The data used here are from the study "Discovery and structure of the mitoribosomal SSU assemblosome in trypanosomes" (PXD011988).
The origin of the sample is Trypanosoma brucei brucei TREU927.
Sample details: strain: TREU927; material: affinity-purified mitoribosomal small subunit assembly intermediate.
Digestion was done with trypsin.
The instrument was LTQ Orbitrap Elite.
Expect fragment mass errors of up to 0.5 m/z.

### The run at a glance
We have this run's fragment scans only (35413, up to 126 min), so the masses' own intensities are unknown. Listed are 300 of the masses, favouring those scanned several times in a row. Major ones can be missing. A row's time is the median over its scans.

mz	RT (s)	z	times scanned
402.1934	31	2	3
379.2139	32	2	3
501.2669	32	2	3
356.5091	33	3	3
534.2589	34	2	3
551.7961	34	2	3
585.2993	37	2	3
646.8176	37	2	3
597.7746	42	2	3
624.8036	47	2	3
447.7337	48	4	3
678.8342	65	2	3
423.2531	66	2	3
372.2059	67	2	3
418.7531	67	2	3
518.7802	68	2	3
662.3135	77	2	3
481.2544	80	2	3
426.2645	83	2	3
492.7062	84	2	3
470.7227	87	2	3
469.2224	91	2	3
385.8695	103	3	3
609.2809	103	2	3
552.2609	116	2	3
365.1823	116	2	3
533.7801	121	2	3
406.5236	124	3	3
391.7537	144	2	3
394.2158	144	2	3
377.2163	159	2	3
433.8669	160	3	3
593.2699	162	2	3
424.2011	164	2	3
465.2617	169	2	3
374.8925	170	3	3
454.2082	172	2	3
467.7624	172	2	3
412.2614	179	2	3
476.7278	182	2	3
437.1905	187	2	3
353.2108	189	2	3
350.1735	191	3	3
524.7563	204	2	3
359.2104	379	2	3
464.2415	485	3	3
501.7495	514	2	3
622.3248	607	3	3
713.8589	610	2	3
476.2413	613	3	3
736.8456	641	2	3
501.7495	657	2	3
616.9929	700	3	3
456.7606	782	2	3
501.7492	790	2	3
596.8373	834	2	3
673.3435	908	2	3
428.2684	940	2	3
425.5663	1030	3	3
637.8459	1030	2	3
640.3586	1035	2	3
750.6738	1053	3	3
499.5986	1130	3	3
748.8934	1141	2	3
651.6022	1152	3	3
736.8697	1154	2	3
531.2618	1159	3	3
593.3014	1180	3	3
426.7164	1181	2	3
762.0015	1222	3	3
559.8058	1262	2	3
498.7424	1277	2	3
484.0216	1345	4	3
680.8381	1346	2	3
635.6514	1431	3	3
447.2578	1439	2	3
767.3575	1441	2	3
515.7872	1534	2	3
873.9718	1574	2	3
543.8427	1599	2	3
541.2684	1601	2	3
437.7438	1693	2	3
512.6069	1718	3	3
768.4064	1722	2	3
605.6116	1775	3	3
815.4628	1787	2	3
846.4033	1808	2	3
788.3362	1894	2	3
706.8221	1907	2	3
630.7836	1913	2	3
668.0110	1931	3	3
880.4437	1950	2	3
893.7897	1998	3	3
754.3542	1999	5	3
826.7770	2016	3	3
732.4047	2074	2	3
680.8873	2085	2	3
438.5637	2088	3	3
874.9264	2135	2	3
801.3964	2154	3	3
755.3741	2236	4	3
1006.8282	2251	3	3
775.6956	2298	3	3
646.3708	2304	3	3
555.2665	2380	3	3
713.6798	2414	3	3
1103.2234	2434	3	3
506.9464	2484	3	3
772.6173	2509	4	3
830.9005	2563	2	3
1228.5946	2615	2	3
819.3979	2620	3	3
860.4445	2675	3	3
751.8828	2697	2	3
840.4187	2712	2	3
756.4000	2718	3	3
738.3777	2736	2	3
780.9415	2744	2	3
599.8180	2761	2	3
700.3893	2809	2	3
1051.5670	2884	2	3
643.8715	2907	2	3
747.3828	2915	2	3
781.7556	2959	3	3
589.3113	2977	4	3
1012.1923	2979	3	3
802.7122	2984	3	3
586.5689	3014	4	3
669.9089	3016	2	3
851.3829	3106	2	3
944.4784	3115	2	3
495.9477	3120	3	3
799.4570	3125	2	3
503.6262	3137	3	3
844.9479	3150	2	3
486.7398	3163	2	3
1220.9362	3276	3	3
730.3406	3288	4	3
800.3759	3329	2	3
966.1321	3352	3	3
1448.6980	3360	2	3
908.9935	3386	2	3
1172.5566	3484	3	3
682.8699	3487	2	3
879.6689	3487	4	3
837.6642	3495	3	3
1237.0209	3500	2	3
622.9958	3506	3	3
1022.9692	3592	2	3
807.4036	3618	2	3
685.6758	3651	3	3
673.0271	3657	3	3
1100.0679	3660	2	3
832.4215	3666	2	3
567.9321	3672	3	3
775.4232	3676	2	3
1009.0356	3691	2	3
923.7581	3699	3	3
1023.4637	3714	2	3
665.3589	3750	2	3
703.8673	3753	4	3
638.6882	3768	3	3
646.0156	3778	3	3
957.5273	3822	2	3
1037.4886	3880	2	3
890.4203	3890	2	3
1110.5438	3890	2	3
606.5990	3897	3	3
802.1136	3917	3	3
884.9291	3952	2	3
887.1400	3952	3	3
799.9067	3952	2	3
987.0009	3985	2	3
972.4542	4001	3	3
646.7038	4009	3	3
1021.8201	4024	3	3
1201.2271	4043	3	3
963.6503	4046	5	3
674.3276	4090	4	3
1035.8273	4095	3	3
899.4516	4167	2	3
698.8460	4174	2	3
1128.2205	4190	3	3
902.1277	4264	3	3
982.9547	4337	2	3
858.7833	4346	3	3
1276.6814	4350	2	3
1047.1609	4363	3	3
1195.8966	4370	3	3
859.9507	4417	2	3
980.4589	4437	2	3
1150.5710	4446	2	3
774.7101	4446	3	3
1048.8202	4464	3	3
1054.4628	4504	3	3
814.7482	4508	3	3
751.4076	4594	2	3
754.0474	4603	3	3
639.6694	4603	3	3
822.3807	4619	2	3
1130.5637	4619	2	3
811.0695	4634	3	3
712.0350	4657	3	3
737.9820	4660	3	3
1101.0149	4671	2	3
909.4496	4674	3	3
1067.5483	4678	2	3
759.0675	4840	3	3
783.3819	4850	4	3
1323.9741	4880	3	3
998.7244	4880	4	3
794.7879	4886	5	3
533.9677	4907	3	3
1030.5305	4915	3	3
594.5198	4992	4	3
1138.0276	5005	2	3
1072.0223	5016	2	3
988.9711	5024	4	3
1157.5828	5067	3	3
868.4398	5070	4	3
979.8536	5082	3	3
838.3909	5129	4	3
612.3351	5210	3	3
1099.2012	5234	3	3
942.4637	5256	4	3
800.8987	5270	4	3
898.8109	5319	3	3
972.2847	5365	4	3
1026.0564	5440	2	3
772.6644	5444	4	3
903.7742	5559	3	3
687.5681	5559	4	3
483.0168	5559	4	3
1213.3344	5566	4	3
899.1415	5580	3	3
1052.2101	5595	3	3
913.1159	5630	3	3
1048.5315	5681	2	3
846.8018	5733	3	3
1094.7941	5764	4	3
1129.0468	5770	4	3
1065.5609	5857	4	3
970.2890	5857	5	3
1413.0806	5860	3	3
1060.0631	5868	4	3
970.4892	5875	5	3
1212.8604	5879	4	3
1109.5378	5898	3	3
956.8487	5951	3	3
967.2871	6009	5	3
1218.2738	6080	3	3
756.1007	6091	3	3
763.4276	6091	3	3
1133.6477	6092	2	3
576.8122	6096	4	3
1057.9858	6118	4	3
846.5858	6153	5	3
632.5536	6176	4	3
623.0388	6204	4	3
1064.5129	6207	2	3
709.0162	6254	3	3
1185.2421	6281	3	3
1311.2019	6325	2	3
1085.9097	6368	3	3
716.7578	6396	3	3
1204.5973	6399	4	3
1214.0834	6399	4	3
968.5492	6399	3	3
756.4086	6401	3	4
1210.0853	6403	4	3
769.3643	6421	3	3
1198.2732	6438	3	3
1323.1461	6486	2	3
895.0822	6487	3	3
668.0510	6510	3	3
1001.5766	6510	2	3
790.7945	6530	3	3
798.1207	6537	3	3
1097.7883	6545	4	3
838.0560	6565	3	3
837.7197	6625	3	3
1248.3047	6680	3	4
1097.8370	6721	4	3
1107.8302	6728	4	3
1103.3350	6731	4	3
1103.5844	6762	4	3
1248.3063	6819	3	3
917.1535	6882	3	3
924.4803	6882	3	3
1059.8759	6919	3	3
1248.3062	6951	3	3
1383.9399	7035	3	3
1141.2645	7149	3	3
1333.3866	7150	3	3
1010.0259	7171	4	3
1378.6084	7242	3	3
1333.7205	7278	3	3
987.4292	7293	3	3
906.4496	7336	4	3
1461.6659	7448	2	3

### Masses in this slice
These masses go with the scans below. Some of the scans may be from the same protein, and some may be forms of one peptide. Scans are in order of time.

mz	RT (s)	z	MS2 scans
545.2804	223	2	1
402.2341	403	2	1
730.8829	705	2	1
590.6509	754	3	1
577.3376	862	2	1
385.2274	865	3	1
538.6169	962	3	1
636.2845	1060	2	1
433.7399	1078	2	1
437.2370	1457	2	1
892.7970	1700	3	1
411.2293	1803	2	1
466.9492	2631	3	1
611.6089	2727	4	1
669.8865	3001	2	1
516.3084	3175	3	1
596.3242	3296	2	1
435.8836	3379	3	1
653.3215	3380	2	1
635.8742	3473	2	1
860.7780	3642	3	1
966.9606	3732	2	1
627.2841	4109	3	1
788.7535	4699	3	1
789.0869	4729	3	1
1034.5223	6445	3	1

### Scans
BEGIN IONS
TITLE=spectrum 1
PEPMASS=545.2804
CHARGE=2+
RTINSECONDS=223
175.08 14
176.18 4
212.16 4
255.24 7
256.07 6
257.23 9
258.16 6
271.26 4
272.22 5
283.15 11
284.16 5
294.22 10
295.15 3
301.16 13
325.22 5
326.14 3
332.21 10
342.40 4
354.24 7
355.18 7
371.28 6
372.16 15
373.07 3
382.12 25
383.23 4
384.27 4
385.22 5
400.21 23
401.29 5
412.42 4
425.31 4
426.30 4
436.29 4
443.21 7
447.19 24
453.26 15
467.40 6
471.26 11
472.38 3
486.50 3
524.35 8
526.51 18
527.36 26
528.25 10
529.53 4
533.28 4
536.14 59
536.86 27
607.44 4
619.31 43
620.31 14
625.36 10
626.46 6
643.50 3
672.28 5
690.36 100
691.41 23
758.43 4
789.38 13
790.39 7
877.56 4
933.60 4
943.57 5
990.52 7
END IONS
Best hit: VGGSVAATN(+0.98)GQK 99%
Annotated peaks: 257.23 (y2-H2O) | 283.15 (b4-H2O) | 301.16 (b4) | 332.21 (y3) | 372.16 (a5) | 382.12 (b5-H2O) | 400.21 (b5) | 401.29 (b5+i) | 447.19 (y4) | 453.26 (b6-H2O) | 471.26 (b6) | 472.38 (b6+i) | 524.35 (b7-H2O) | 536.14 (parent-H2O²⁺) | 619.31 (y6) | 620.31 (y6+i) | 625.36 (b8-H2O) | 672.28 (y7-H2O) | 690.36 (y7) | 691.41 (y7+i) | 758.43 (b9) | 789.38 (y8) | 790.39 (y8+i) | 933.60 (y10) | 943.57 (b11) | 990.52 (y11)

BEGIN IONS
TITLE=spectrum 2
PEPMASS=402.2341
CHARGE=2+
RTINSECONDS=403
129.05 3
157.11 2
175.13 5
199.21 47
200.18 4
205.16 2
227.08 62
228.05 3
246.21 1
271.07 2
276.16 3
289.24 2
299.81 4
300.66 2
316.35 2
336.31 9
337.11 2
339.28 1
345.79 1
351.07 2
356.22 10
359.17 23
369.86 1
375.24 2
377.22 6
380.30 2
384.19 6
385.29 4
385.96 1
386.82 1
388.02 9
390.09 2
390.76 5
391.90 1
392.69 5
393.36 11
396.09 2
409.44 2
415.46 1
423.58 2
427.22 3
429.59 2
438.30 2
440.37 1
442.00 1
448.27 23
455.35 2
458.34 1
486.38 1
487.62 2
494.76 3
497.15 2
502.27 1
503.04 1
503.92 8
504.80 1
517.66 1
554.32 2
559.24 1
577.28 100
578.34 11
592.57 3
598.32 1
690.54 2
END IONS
Best hit: LLEATTR 99%
Annotated peaks: 175.13 (y1) | 199.21 (a2) | 227.08 (b2) | 276.16 (y2) | 289.24 (y5²⁺) | 356.22 (b3) | 359.17 (y3-H2O) | 377.22 (y3) | 393.36 (parent-H2O²⁺) | 427.22 (b4) | 448.27 (y4) | 577.28 (y5) | 578.34 (y5+i)

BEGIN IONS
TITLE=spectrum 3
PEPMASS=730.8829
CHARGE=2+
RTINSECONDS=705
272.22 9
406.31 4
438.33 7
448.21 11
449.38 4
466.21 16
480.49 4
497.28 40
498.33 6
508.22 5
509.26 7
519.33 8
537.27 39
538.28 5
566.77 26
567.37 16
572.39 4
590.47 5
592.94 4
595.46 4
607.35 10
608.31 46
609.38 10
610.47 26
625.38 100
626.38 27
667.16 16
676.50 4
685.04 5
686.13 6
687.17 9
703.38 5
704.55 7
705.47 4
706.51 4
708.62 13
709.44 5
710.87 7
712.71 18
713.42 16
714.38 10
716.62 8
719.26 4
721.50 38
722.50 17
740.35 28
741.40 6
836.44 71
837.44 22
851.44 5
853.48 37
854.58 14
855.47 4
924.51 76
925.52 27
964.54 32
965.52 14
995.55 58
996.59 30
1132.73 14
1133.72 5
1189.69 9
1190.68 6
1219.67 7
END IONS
Best hit: GALSHAALDQPQPR 99%
Annotated peaks: 272.22 (y2) | 438.33 (a5) | 448.21 (b5-H2O) | 449.38 (b5-H2O+i) | 466.21 (b5) | 497.28 (y4) | 509.26 (a6) | 519.33 (b6-H2O) | 537.27 (b6) | 538.28 (b6+i) | 566.77 (y10²⁺) | 590.47 (b7-H2O) | 607.35 (y5-H2O) | 608.31 (b7) | 609.38 (b7+i) | 610.47 (y11²⁺) | 625.38 (y5) | 626.38 (y5+i) | 667.16 (y12²⁺) | 703.38 (b8-H2O) | 721.50 (b8) | 722.50 (b8+i) | 740.35 (y6) | 741.40 (y6+i) | 836.44 (b9) | 837.44 (b9+i) | 853.48 (y7) | 854.58 (y7+i) | 924.51 (y8) | 925.52 (y8+i) | 964.54 (b10) | 965.52 (b10+i) | 995.55 (y9) | 996.59 (y9+i) | 1132.73 (y10) | 1133.72 (y10+i) | 1189.69 (b12) | 1190.68 (b12+i) | 1219.67 (y11)

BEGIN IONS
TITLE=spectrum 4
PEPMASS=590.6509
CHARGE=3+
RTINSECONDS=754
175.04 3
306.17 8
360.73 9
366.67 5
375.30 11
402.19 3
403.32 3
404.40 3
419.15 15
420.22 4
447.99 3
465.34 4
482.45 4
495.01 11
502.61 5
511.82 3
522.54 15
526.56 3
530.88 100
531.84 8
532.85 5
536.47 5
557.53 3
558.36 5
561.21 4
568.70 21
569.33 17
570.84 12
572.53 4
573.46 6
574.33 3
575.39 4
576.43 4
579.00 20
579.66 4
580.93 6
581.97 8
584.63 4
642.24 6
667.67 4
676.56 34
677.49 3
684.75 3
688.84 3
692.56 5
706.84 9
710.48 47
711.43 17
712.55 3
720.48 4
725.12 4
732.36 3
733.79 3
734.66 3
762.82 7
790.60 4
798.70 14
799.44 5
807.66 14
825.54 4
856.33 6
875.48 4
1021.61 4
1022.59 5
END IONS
Best hit: RFDSSRPVDHTLIAR 99%
Annotated peaks: 175.04 (y1) | 375.30 (b6²⁺) | 402.19 (b3-NH3) | 419.15 (b3) | 420.22 (b3+i) | 530.88 (b9²⁺) | 573.46 (y5) | 575.39 (b5-H2O) | 676.56 (y12²⁺) | 706.84 (b12²⁺) | 710.48 (y6) | 711.43 (y6+i) | 732.36 (b6-NH3) | 798.70 (b14²⁺ or y14-H2O²⁺) | 807.66 (y14²⁺) | 825.54 (y7) | 1021.61 (y9)

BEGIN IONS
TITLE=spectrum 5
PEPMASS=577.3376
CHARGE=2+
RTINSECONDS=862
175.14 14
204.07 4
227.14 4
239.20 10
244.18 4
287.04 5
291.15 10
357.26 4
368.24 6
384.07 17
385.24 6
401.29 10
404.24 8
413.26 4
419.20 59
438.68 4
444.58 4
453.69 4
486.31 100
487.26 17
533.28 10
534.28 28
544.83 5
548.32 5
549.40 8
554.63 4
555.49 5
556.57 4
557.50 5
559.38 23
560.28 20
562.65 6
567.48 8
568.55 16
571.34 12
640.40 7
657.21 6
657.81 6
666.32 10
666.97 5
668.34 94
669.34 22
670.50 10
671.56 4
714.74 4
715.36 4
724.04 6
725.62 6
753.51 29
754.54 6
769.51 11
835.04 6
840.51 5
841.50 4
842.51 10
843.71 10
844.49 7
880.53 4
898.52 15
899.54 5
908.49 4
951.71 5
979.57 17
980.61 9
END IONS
Best hit: VREVVGLPER 99%
Annotated peaks: 175.14 (y1) | 239.20 (b2-NH3) | 357.26 (a3) | 368.24 (b3-NH3) | 401.29 (y3) | 568.55 (parent-H2O²⁺) | 571.34 (y5) | 640.40 (b6) | 753.51 (b7) | 754.54 (b7+i) | 769.51 (y7) | 880.53 (y8-H2O) | 898.52 (y8) | 899.54 (y8+i) | 979.57 (b9) | 980.61 (b9+i)

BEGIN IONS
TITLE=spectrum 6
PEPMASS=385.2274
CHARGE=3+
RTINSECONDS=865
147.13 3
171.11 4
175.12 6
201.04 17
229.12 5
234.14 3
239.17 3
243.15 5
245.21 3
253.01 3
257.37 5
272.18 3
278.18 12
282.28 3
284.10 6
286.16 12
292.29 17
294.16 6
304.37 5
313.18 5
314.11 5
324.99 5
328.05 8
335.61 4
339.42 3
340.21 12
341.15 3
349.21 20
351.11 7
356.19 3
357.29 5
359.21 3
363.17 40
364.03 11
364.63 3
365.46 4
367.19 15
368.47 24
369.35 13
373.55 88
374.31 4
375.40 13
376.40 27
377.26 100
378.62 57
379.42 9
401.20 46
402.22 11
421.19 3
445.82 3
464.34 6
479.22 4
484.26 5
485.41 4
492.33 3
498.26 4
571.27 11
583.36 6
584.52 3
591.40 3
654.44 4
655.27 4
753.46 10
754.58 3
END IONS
The same neutral mass as scan 5, at another charge and at about the same time. Recurring here: scan 5's b7, y1, y3 and y5.
Best hit: VREVVGLPER 99%
Annotated peaks: 175.12 (y1) | 201.04 (y3²⁺) | 286.16 (y5²⁺ or y2-H2O) | 292.29 (b5²⁺) | 357.29 (a3) | 367.19 (b3-H2O) | 376.40 (y7-H2O²⁺) | 377.26 (b7²⁺) | 401.20 (y3) | 402.22 (y3+i) | 484.26 (b4) | 571.27 (y5) | 583.36 (b5) | 584.52 (b5+i) | 753.46 (b7) | 754.58 (b7+i)

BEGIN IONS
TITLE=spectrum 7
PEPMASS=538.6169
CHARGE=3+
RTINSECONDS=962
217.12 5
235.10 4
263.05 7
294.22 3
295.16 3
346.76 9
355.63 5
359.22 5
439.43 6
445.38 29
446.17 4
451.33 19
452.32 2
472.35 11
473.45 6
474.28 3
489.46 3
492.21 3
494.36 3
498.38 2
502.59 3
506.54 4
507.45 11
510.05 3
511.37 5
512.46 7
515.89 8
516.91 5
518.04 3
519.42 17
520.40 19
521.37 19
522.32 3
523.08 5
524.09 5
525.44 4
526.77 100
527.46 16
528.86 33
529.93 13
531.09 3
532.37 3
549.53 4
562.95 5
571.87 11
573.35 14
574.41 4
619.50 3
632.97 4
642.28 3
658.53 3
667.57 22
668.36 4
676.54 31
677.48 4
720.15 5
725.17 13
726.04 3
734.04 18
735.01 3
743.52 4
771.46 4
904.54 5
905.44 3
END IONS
Compared with scan 4, the neutral mass is about 156.10 Da lighter. The peaks in common include that scan's y5 and y12²⁺. Moved by the same mass: that scan's b3 to 263.05 (b2 here).
Best hit: FDSSRPVDHTLIAR 99%
Annotated peaks: 235.10 (a2) | 263.05 (b2) | 359.22 (y3) | 472.35 (y4) | 511.37 (y9²⁺) | 521.37 (b9²⁺) | 571.87 (b10²⁺) | 573.35 (y5) | 574.41 (y5+i) | 632.97 (y11²⁺) | 667.57 (y12-H2O²⁺) | 676.54 (y12²⁺) | 734.04 (y13²⁺) | 904.54 (b8) | 905.44 (b8+i)

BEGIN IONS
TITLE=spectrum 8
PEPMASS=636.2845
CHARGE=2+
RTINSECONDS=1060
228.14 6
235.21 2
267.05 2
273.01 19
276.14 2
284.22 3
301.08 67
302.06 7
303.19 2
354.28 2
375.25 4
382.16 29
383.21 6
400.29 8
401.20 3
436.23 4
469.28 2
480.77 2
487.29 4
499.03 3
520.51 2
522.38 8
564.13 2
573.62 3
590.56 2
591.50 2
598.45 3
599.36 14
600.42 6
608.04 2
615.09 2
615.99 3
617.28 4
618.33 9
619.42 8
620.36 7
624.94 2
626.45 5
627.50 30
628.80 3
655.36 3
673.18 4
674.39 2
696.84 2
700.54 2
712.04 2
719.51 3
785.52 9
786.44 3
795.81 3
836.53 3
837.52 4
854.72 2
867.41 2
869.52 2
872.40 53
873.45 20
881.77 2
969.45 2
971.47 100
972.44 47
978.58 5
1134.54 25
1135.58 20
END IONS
Best hit: HYVSWYC(+57.02)TR 99%
Annotated peaks: 273.01 (a2) | 276.14 (y2) | 301.08 (b2) | 382.16 (b3-H2O) | 383.21 (b3-H2O+i) | 400.29 (b3) | 436.23 (y3) | 469.28 (b4-H2O) | 487.29 (b4) | 599.36 (y4) | 600.42 (y4+i) | 627.50 (parent-H2O²⁺) | 655.36 (b5-H2O) | 673.18 (b5) | 785.52 (y5) | 786.44 (y5+i) | 836.53 (b6) | 872.40 (y6) | 873.45 (y6+i) | 971.47 (y7) | 972.44 (y7+i) | 1134.54 (y8) | 1135.58 (y8+i)

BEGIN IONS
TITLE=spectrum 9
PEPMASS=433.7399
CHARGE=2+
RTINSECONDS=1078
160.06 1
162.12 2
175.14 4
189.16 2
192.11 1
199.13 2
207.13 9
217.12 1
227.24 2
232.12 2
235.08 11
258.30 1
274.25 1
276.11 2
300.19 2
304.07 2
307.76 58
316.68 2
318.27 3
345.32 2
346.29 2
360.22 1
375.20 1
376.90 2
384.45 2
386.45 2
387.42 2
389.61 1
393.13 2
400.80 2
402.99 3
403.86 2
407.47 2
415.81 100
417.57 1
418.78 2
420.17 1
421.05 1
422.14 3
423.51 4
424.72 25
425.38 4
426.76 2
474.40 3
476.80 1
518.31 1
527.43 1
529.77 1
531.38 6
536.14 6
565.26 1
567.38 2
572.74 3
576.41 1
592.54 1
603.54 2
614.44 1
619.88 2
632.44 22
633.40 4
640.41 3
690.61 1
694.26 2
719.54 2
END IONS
Best hit: FSTGSLVR 99%
Annotated peaks: 175.14 (y1) | 207.13 (a2) | 235.08 (b2) | 307.76 (y6-H2O²⁺) | 318.27 (b3-H2O) | 387.42 (y3) | 424.72 (parent-H2O²⁺) | 474.40 (y4) | 531.38 (y5) | 632.44 (y6) | 633.40 (y6+i) | 719.54 (y7)

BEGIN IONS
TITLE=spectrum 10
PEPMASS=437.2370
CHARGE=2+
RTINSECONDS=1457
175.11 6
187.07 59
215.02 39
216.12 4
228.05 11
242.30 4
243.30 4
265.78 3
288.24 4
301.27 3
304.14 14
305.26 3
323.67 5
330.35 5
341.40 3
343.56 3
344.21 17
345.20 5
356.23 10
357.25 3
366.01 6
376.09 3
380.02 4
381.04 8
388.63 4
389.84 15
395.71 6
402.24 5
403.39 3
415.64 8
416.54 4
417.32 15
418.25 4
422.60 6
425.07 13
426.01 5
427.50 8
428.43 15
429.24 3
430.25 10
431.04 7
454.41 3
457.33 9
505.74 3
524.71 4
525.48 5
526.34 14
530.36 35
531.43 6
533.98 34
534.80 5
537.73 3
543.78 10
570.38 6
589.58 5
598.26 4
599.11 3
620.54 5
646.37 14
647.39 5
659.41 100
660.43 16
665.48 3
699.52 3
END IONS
Best hit: DVELLER 99%
Annotated peaks: 175.11 (y1) | 187.07 (a2) | 215.02 (b2) | 304.14 (y2) | 344.21 (b3) | 417.32 (y3) | 418.25 (y3+i) | 428.43 (parent-H2O²⁺) | 457.33 (b4) | 530.36 (y4) | 531.43 (y4+i) | 570.38 (b5) | 659.41 (y5) | 660.43 (y5+i)

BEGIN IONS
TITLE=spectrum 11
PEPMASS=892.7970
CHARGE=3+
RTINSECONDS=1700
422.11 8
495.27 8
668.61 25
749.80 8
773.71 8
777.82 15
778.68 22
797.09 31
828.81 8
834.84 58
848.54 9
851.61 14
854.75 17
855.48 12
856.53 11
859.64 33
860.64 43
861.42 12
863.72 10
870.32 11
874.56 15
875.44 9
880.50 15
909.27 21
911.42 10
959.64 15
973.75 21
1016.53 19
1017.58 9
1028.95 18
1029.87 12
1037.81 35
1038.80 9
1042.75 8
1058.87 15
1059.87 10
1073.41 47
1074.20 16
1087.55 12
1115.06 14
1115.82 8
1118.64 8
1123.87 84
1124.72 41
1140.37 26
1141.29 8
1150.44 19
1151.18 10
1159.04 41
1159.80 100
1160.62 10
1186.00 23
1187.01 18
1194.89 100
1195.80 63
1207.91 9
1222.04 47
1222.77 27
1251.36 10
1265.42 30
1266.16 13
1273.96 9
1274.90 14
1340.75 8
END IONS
Best hit: SSIAATAQEVPREPDRIPPTYYSK 90%
Annotated peaks: 773.71 (y20³⁺) | 797.09 (y21³⁺) | 834.84 (y22³⁺) | 855.48 (y7) | 859.64 (b9 or y14²⁺) | 911.42 (b17²⁺) | 1037.81 (y17²⁺) | 1073.41 (y18²⁺) | 1123.87 (y19²⁺) | 1159.80 (y20²⁺) | 1194.89 (y21²⁺) | 1222.04 (b22²⁺) | 1340.75 (b13)

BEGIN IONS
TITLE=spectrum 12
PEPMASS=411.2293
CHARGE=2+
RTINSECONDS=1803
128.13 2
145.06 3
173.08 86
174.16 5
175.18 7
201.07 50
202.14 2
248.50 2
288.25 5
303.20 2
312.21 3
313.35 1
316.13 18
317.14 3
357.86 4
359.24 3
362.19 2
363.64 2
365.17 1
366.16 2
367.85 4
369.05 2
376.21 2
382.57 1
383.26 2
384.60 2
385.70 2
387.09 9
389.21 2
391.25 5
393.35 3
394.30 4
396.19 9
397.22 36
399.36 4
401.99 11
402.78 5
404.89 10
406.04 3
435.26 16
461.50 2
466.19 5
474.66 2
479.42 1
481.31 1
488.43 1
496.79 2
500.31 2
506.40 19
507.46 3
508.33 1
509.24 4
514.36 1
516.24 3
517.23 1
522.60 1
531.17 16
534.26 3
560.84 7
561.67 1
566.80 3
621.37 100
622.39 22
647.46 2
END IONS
Best hit: SLDAFIR 99%
Annotated peaks: 173.08 (a2) | 175.18 (y1) | 201.07 (b2) | 316.13 (b3) | 387.09 (b4) | 401.99 (parent-H2O²⁺) | 435.26 (y3) | 506.40 (y4) | 507.46 (y4+i) | 516.24 (b5-H2O) | 534.26 (b5) | 621.37 (y5) | 622.39 (y5+i)

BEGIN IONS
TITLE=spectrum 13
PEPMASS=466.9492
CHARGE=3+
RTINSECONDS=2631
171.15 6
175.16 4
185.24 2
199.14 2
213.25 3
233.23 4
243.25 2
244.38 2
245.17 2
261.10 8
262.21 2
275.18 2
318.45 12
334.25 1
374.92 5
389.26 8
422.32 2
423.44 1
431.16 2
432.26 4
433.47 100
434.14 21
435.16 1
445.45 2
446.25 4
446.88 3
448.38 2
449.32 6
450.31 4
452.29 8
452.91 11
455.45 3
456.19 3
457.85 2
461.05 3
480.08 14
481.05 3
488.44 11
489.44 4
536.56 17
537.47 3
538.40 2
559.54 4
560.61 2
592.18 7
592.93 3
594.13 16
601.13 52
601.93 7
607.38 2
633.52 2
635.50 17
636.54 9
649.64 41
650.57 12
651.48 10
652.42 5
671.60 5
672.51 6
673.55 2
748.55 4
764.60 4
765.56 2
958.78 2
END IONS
Best hit: TPELPLLFVNKK 99%
Annotated peaks: 171.15 (a2) | 199.14 (b2) | 318.45 (y5²⁺) | 374.92 (y6²⁺) | 389.26 (y3) | 433.47 (y11³⁺) | 480.08 (y8²⁺) | 488.44 (y4) | 489.44 (y4+i) | 536.56 (y9²⁺) | 601.13 (y10²⁺) | 635.50 (y5) | 636.54 (y5+i) | 649.64 (y11²⁺) | 748.55 (y6) | 764.60 (b7) | 765.56 (b7+i) | 958.78 (y8)

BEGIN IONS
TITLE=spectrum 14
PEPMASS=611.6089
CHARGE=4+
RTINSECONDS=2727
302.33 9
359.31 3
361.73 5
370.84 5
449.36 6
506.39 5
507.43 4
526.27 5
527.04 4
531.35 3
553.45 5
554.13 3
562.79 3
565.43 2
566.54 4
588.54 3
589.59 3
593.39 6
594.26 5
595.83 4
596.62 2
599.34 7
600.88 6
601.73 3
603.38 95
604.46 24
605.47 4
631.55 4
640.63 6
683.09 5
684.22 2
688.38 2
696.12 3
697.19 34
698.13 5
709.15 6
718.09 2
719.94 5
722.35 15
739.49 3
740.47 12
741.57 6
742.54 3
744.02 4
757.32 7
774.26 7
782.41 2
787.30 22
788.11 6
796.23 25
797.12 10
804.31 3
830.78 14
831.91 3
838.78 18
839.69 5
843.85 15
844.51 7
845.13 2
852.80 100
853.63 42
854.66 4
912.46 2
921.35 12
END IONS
Best hit: YRGPPVARPVVSLPTLHPFALR 99%
Annotated peaks: 302.33 (b2-H2O or y5²⁺) | 506.39 (y4) | 603.38 (y5) | 604.46 (y5+i) | 697.19 (b13²⁺) | 722.35 (y6-H2O) | 740.47 (y6) | 787.30 (b15-H2O²⁺) | 796.23 (b15²⁺) | 843.85 (b16-H2O²⁺ or y15-NH3²⁺) | 852.80 (b16²⁺) | 921.35 (b17²⁺)

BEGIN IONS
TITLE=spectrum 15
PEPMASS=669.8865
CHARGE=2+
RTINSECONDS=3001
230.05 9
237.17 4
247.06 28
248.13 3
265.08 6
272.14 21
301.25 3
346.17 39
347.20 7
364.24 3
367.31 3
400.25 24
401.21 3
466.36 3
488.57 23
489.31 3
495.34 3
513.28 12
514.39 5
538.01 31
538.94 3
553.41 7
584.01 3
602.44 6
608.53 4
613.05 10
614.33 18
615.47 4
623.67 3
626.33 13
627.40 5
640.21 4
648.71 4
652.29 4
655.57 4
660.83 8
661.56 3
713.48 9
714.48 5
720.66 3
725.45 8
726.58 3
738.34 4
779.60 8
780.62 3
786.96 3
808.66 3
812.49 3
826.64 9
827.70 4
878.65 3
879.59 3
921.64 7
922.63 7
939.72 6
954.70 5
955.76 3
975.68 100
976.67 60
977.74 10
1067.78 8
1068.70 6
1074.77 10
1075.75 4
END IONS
Best hit: YTVPVIISVGYK 99%
Annotated peaks: 237.17 (a2) | 247.06 (b2-H2O) | 265.08 (b2) | 346.17 (b3-H2O) | 364.24 (b3) | 367.31 (y3) | 466.36 (y4) | 488.57 (y9²⁺) | 538.01 (y10²⁺) | 553.41 (y5) | 655.57 (b6-H2O) | 779.60 (y7) | 780.62 (y7+i) | 878.65 (y8) | 954.70 (b9-H2O) | 955.76 (b9-H2O+i) | 975.68 (y9) | 976.67 (y9+i) | 1074.77 (y10) | 1075.75 (y10+i)

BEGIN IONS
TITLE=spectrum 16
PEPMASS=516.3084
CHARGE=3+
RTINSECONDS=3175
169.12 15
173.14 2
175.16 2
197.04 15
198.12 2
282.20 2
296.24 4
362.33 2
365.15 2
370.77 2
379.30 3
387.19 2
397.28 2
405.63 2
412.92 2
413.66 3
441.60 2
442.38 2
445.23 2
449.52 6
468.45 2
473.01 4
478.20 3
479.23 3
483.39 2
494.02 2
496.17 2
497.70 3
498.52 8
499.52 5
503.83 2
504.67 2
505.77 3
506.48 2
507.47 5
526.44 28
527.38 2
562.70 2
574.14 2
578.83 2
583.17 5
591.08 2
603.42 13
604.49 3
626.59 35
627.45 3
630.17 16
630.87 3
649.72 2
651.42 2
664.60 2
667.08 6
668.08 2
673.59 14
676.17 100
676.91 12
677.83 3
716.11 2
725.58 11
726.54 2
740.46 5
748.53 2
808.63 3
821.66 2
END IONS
Relative to scan 14, the neutral mass is about 896.50 Da lighter. Recurring here: scan 14's y5 and y6. Moved by the same mass, divided by the ion's charge: that scan's b17²⁺ to 473.01 (b9²⁺ here).
Best hit: PVVSLPTLHPFALR 99%
Annotated peaks: 169.12 (a2) | 197.04 (b2) | 296.24 (b3) | 473.01 (b9²⁺) | 526.44 (y9²⁺) | 583.17 (y10²⁺) | 603.42 (y5) | 604.49 (y5+i) | 626.59 (y11²⁺) | 630.17 (b12²⁺) | 676.17 (y12²⁺) | 725.58 (y13²⁺) | 740.46 (y6)

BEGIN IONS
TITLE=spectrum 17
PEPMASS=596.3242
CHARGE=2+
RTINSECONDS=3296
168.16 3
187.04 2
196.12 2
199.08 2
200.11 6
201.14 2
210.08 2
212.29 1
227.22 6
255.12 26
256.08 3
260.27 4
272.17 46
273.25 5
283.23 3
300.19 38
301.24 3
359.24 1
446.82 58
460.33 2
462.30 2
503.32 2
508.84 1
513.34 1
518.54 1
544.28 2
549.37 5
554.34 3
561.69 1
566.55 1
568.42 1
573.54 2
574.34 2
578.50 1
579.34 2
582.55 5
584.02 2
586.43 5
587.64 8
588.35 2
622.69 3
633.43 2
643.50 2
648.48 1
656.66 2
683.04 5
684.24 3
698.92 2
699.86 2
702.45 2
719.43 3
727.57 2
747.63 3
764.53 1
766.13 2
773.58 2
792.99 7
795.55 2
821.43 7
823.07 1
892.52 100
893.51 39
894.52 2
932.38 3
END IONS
Best hit: WLPFVSSDLK 99%
Annotated peaks: 260.27 (y2) | 272.17 (a2) | 300.19 (b2) | 446.82 (y8²⁺) | 544.28 (b4) | 549.37 (y5) | 587.64 (parent-H2O²⁺) | 643.50 (b5) | 795.55 (y7) | 892.52 (y8) | 893.51 (y8+i) | 932.38 (b8)

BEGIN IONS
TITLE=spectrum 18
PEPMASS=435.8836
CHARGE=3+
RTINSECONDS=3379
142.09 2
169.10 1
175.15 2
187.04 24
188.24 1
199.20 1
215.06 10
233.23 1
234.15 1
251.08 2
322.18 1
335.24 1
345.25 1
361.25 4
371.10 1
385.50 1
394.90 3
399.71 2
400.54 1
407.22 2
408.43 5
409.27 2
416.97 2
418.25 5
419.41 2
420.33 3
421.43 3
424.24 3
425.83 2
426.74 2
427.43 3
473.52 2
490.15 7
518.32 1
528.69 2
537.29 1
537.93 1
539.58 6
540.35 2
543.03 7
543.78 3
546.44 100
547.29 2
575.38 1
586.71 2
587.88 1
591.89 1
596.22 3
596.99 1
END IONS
Best hit: DVLHFGFEWR 99%
Annotated peaks: 175.15 (y1) | 187.04 (a2) | 215.06 (b2) | 361.25 (y2) | 421.43 (y6²⁺) | 490.15 (y3) | 546.44 (y8²⁺)

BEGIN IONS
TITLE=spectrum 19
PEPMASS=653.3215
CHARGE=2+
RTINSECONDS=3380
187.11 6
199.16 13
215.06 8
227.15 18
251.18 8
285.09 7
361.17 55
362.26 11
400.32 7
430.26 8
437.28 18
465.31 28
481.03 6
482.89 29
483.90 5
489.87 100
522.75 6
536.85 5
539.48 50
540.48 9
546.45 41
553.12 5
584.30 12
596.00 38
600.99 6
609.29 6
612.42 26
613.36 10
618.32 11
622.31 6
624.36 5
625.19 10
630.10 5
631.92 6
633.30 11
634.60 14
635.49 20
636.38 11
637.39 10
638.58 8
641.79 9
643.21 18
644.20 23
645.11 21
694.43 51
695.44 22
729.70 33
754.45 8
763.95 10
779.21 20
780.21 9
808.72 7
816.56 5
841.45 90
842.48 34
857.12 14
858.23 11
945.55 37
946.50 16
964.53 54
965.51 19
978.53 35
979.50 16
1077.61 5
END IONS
Same neutral mass as scan 18, in a different charge state and at about the same time. Recurring here: that scan's b2, y2 and y8²⁺.
Best hit: DVLHFGFEWR 99%
Annotated peaks: 187.11 (a2) | 215.06 (b2) | 361.17 (y2) | 362.26 (y2+i) | 437.28 (a4) | 465.31 (b4) | 489.87 (y7²⁺) | 546.45 (y8²⁺) | 596.00 (y9²⁺) | 612.42 (b5) | 613.36 (b5+i) | 637.39 (y4) | 644.20 (parent-H2O²⁺) | 694.43 (y5) | 695.44 (y5+i) | 816.56 (b7) | 841.45 (y6) | 842.48 (y6+i) | 945.55 (b8) | 946.50 (b8+i) | 978.53 (y7) | 979.50 (y7+i)

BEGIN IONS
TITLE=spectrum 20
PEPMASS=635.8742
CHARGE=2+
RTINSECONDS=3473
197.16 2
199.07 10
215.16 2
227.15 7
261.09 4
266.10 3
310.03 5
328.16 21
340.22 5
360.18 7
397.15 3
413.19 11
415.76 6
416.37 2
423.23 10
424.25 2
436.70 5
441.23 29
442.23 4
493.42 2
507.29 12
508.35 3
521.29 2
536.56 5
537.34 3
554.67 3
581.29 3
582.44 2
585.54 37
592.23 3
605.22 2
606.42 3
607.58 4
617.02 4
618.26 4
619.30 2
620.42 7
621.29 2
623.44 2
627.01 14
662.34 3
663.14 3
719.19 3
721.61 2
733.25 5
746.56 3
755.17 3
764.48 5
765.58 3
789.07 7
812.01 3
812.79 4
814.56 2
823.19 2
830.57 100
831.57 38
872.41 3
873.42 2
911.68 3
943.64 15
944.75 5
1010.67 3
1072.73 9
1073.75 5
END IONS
Relative to scan 13, the neutral mass is about 128.09 Da lighter. Shared peaks include that scan's b2 and b7. Moved by the same mass: that scan's y3 to 261.09 (y2 here), y4 to 360.18 (y3 here), y5 to 507.29 (y4 here), y6 to 620.42 (y5 here), y8 to 830.57 (y7 here).
Best hit: TPELPLLFVNK 99%
Annotated peaks: 199.07 (b2) | 261.09 (y2) | 328.16 (b3) | 360.18 (y3) | 413.19 (a4) | 415.76 (y7²⁺) | 423.23 (b4-H2O) | 441.23 (b4) | 442.23 (b4+i) | 507.29 (y4) | 508.35 (y4+i) | 585.54 (y10²⁺) | 620.42 (y5) | 621.29 (y5+i) | 623.44 (a6) | 627.01 (parent-H2O²⁺) | 764.48 (b7) | 765.58 (b7+i) | 830.57 (y7) | 831.57 (y7+i) | 911.68 (b8) | 943.64 (y8) | 944.75 (y8+i) | 1010.67 (b9) | 1072.73 (y9) | 1073.75 (y9+i)

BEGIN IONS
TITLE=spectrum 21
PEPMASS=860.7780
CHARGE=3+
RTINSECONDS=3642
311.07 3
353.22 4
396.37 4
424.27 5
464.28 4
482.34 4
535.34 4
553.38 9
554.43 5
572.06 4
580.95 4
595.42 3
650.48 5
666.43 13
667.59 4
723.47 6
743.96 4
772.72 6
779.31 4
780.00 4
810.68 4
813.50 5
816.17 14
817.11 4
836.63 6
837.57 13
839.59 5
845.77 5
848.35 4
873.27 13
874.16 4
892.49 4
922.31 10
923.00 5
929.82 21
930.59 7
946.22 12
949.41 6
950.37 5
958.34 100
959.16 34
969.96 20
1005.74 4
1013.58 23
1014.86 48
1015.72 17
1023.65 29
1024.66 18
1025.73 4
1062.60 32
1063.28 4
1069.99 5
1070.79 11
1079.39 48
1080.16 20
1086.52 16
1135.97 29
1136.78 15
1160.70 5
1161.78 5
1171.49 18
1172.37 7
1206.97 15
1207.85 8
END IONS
Best hit: APAALELGLNSGYYHPLYGAAYLR 99%
Annotated peaks: 424.27 (b5) | 535.34 (b6-H2O) | 553.38 (b6) | 650.48 (y6) | 666.43 (b7) | 667.59 (b7+i) | 723.47 (b8) | 743.96 (y12²⁺) | 772.72 (y13²⁺) | 813.50 (y7) | 816.17 (y14²⁺) | 836.63 (b9) | 837.57 (y23³⁺) | 873.27 (y15²⁺) | 929.82 (y16²⁺) | 958.34 (y17²⁺) | 1014.86 (y18²⁺) | 1023.65 (y9) | 1024.66 (y9+i) | 1079.39 (y19²⁺) | 1135.97 (y20²⁺) | 1160.70 (y10) | 1171.49 (y21²⁺) | 1206.97 (y22²⁺)

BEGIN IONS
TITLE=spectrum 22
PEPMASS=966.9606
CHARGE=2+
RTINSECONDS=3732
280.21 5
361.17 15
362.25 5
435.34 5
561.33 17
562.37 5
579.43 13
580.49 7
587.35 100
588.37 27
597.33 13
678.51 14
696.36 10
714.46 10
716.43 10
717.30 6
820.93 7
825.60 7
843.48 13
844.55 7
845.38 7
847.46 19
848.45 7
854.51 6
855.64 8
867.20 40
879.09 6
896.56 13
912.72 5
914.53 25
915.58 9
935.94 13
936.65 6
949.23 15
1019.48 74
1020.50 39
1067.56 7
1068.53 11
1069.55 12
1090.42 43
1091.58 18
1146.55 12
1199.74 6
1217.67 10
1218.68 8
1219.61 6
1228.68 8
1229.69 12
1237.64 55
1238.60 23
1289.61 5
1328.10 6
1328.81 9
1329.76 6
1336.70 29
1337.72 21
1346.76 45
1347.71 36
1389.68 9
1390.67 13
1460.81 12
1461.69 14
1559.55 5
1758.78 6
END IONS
Best hit: EAPVTVVFAGDMEPEWR 99%
Annotated peaks: 280.21 (b3-H2O) | 361.17 (y2) | 579.43 (b6-H2O) | 587.35 (y4) | 588.37 (y4+i) | 597.33 (b6) | 678.51 (b7-H2O) | 696.36 (b7) | 716.43 (y5) | 717.30 (y5+i) | 825.60 (b8-H2O) | 843.48 (b8) | 844.55 (b8+i) | 847.46 (y6) | 848.45 (y6+i) | 867.20 (y15²⁺) | 896.56 (b9-H2O) | 914.53 (b9) | 915.58 (b9+i) | 1019.48 (y8) | 1020.50 (y8+i) | 1068.53 (b11-H2O) | 1090.42 (y9) | 1091.58 (y9+i) | 1199.74 (b12-H2O) | 1217.67 (b12) | 1218.68 (b12+i) | 1237.64 (y10) | 1238.60 (y10+i) | 1328.81 (b13-H2O) | 1329.76 (b13-H2O+i) | 1336.70 (y11) | 1337.72 (y11+i) | 1346.76 (b13) | 1347.71 (b13+i) | 1758.78 (b16)

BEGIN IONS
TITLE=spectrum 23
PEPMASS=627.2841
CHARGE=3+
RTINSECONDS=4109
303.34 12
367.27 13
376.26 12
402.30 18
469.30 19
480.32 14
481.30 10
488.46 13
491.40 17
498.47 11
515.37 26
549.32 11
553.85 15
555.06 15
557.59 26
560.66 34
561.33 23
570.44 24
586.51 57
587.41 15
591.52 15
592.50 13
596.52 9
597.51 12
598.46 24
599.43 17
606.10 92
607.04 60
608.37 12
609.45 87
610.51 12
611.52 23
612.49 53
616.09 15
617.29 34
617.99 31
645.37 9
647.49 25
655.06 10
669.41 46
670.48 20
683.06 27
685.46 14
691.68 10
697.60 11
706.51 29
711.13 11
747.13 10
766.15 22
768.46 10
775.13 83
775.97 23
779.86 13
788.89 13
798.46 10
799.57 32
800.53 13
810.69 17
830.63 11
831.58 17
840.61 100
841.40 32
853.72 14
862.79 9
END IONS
Best hit: no peptide assigned

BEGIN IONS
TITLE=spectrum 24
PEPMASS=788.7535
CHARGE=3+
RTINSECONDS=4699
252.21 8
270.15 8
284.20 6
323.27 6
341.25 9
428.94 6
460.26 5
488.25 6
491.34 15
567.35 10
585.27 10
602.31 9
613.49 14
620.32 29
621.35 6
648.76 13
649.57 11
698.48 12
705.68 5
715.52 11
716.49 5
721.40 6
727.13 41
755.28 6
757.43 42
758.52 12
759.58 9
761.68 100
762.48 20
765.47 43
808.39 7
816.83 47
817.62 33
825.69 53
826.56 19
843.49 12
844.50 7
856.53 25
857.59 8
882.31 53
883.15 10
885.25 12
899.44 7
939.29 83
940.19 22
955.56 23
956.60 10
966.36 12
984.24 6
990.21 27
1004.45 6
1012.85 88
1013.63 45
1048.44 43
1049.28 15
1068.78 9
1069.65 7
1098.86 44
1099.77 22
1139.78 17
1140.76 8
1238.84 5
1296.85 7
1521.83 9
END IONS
Best hit: APTAFNLQPWVAIVVHETSQR 99%
Annotated peaks: 252.21 (b3-H2O) | 270.15 (b3) | 323.27 (b4-H2O) | 341.25 (b4) | 428.94 (y7²⁺) | 460.26 (a5) | 488.25 (b5) | 491.34 (y4) | 585.27 (b6-NH3) | 602.31 (b6 or y5-H2O) | 613.49 (b11²⁺) | 620.32 (y5) | 621.35 (y5+i) | 648.76 (b12²⁺) | 698.48 (b7-NH3) | 705.68 (b13²⁺) | 715.52 (b7) | 716.49 (b7+i) | 757.43 (y6) | 758.52 (y6+i) | 761.68 (y13²⁺) | 765.47 (y20³⁺) | 825.69 (y14²⁺) | 843.49 (b8) | 844.50 (b8+i) | 856.53 (y7) | 857.59 (y7+i) | 882.31 (y15²⁺) | 939.29 (y16²⁺) | 955.56 (y8) | 956.60 (y8+i) | 1012.85 (y17²⁺) | 1048.44 (y18²⁺) | 1068.78 (y9) | 1069.65 (y9+i) | 1098.86 (y19²⁺) | 1139.78 (y10) | 1140.76 (y10+i) | 1238.84 (y11) | 1296.85 (b12) | 1521.83 (y13)

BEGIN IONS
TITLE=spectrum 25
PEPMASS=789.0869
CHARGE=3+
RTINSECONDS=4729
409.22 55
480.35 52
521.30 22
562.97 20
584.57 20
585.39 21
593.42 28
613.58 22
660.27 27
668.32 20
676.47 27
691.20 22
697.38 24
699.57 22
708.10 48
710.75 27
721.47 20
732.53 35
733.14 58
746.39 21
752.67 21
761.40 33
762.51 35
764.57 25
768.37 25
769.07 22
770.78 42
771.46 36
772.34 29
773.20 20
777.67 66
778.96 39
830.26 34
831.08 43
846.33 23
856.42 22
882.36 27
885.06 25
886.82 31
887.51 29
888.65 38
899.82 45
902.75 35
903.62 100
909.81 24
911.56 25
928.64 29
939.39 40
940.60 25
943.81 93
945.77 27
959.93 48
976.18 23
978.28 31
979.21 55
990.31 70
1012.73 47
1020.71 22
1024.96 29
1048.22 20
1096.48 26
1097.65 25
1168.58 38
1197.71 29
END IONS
Best hit: APTAFNLQPWVAIVVHETSQR picked at isotope +1 70%; alternatively QQC(+57.02)GVGGLTPAVYTNLLLAYAR 10%
Annotated peaks under the best match: 613.58 (b11²⁺) | 697.38 (b7-H2O) | 761.40 (y13²⁺) | 856.42 (y7) | 882.36 (y15²⁺) | 928.64 (b17-H2O²⁺) | 939.39 (y16²⁺) | 1012.73 (y17²⁺) | 1048.22 (y18²⁺)

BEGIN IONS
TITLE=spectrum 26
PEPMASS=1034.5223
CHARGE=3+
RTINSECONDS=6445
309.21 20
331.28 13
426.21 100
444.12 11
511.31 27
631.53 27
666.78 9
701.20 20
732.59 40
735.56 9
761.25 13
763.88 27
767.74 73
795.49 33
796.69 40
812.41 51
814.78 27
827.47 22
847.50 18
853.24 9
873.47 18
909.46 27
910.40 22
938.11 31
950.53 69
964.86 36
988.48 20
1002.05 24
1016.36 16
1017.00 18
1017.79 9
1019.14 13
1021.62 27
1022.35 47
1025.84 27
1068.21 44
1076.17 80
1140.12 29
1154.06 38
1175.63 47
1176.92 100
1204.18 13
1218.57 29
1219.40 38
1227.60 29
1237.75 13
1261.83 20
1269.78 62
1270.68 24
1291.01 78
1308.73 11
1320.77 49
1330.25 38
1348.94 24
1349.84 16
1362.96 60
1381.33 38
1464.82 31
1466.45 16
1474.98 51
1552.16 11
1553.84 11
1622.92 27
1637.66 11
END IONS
Best hit: QAMIPATTFIYAATAAGLDTAILEGFDEAK picked at isotope +1 80%
Annotated peaks: 331.28 (b3) | 426.21 (b4-H2O) | 444.12 (b4 or y4-H2O) | 511.31 (y9²⁺) | 795.49 (y7) | 812.41 (b16²⁺) | 1021.62 (y9) | 1154.06 (b23²⁺) | 1218.57 (b24²⁺) | 1237.75 (b11 or b25-H2O²⁺) | 1308.73 (b12 or y12) | 1622.92 (b16)

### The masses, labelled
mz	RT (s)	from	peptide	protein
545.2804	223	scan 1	VGGSVAATN(+0.98)GQK	Tb07.29K4.100
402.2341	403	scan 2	LLEATTR	Tb07.21H15.90
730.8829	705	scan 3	GALSHAALDQPQPR	Tb07.21H15.90
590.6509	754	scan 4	RFDSSRPVDHTLIAR	Tb07.21H15.90
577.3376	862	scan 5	VREVVGLPER	Tb07.21H15.90
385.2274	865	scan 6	VREVVGLPER	Tb07.21H15.90
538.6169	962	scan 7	FDSSRPVDHTLIAR	Tb07.21H15.90
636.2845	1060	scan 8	HYVSWYC(+57.02)TR	Tb07.29K4.100
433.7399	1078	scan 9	FSTGSLVR	Tb07.21H15.90
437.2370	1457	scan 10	DVELLER	Tb07.29K4.100
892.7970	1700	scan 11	SSIAATAQEVPREPDRIPPTYYSK	Tb07.21H15.90
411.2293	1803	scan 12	SLDAFIR	Tb07.21H15.90
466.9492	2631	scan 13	TPELPLLFVNKK	Tb07.29K4.100
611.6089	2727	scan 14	YRGPPVARPVVSLPTLHPFALR	Tb07.29K4.100
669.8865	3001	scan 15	YTVPVIISVGYK	Tb07.21H15.90
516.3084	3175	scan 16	PVVSLPTLHPFALR	Tb07.29K4.100
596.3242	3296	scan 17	WLPFVSSDLK	Tb07.29K4.100
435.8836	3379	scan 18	DVLHFGFEWR	Tb07.29K4.100
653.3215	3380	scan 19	DVLHFGFEWR	Tb07.29K4.100
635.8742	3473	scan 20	TPELPLLFVNK	Tb07.29K4.100
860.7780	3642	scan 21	APAALELGLNSGYYHPLYGAAYLR	Tb07.21H15.90
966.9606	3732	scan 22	EAPVTVVFAGDMEPEWR	Tb07.21H15.90
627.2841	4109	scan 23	not assigned	-
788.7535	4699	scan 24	APTAFNLQPWVAIVVHETSQR	Tb07.21H15.90
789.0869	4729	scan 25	APTAFNLQPWVAIVVHETSQR picked at isotope +1 (uncertain)	Tb07.21H15.90, if the peptide is right
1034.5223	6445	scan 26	QAMIPATTFIYAATAAGLDTAILEGFDEAK picked at isotope +1 (uncertain)	Tb07.21H15.90, if the peptide is right

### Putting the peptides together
- Scans 1, 8, 10, 13, 14, 16, 17, 18, 19 and 20: 9 peptides of Glutaredoxin domain-containing protein (Tb07.29K4.100, Q57VU7). These scans cover residues 9-18, 43-51, 76-87, 94-100, 106-127 and 147-168 of its 171 residues.
- Scans 2, 3, 4, 5, 6, 7, 9, 11, 12, 15, 21, 22 and 24: 12 peptides of Nitroreductase, putative (Tb07.21H15.90, Q57XU3). These scans cover residues 55-78, 83-89, 99-196, 273-294 and 309-316 of its 320 residues. Scans 25 and 26 may belong here too.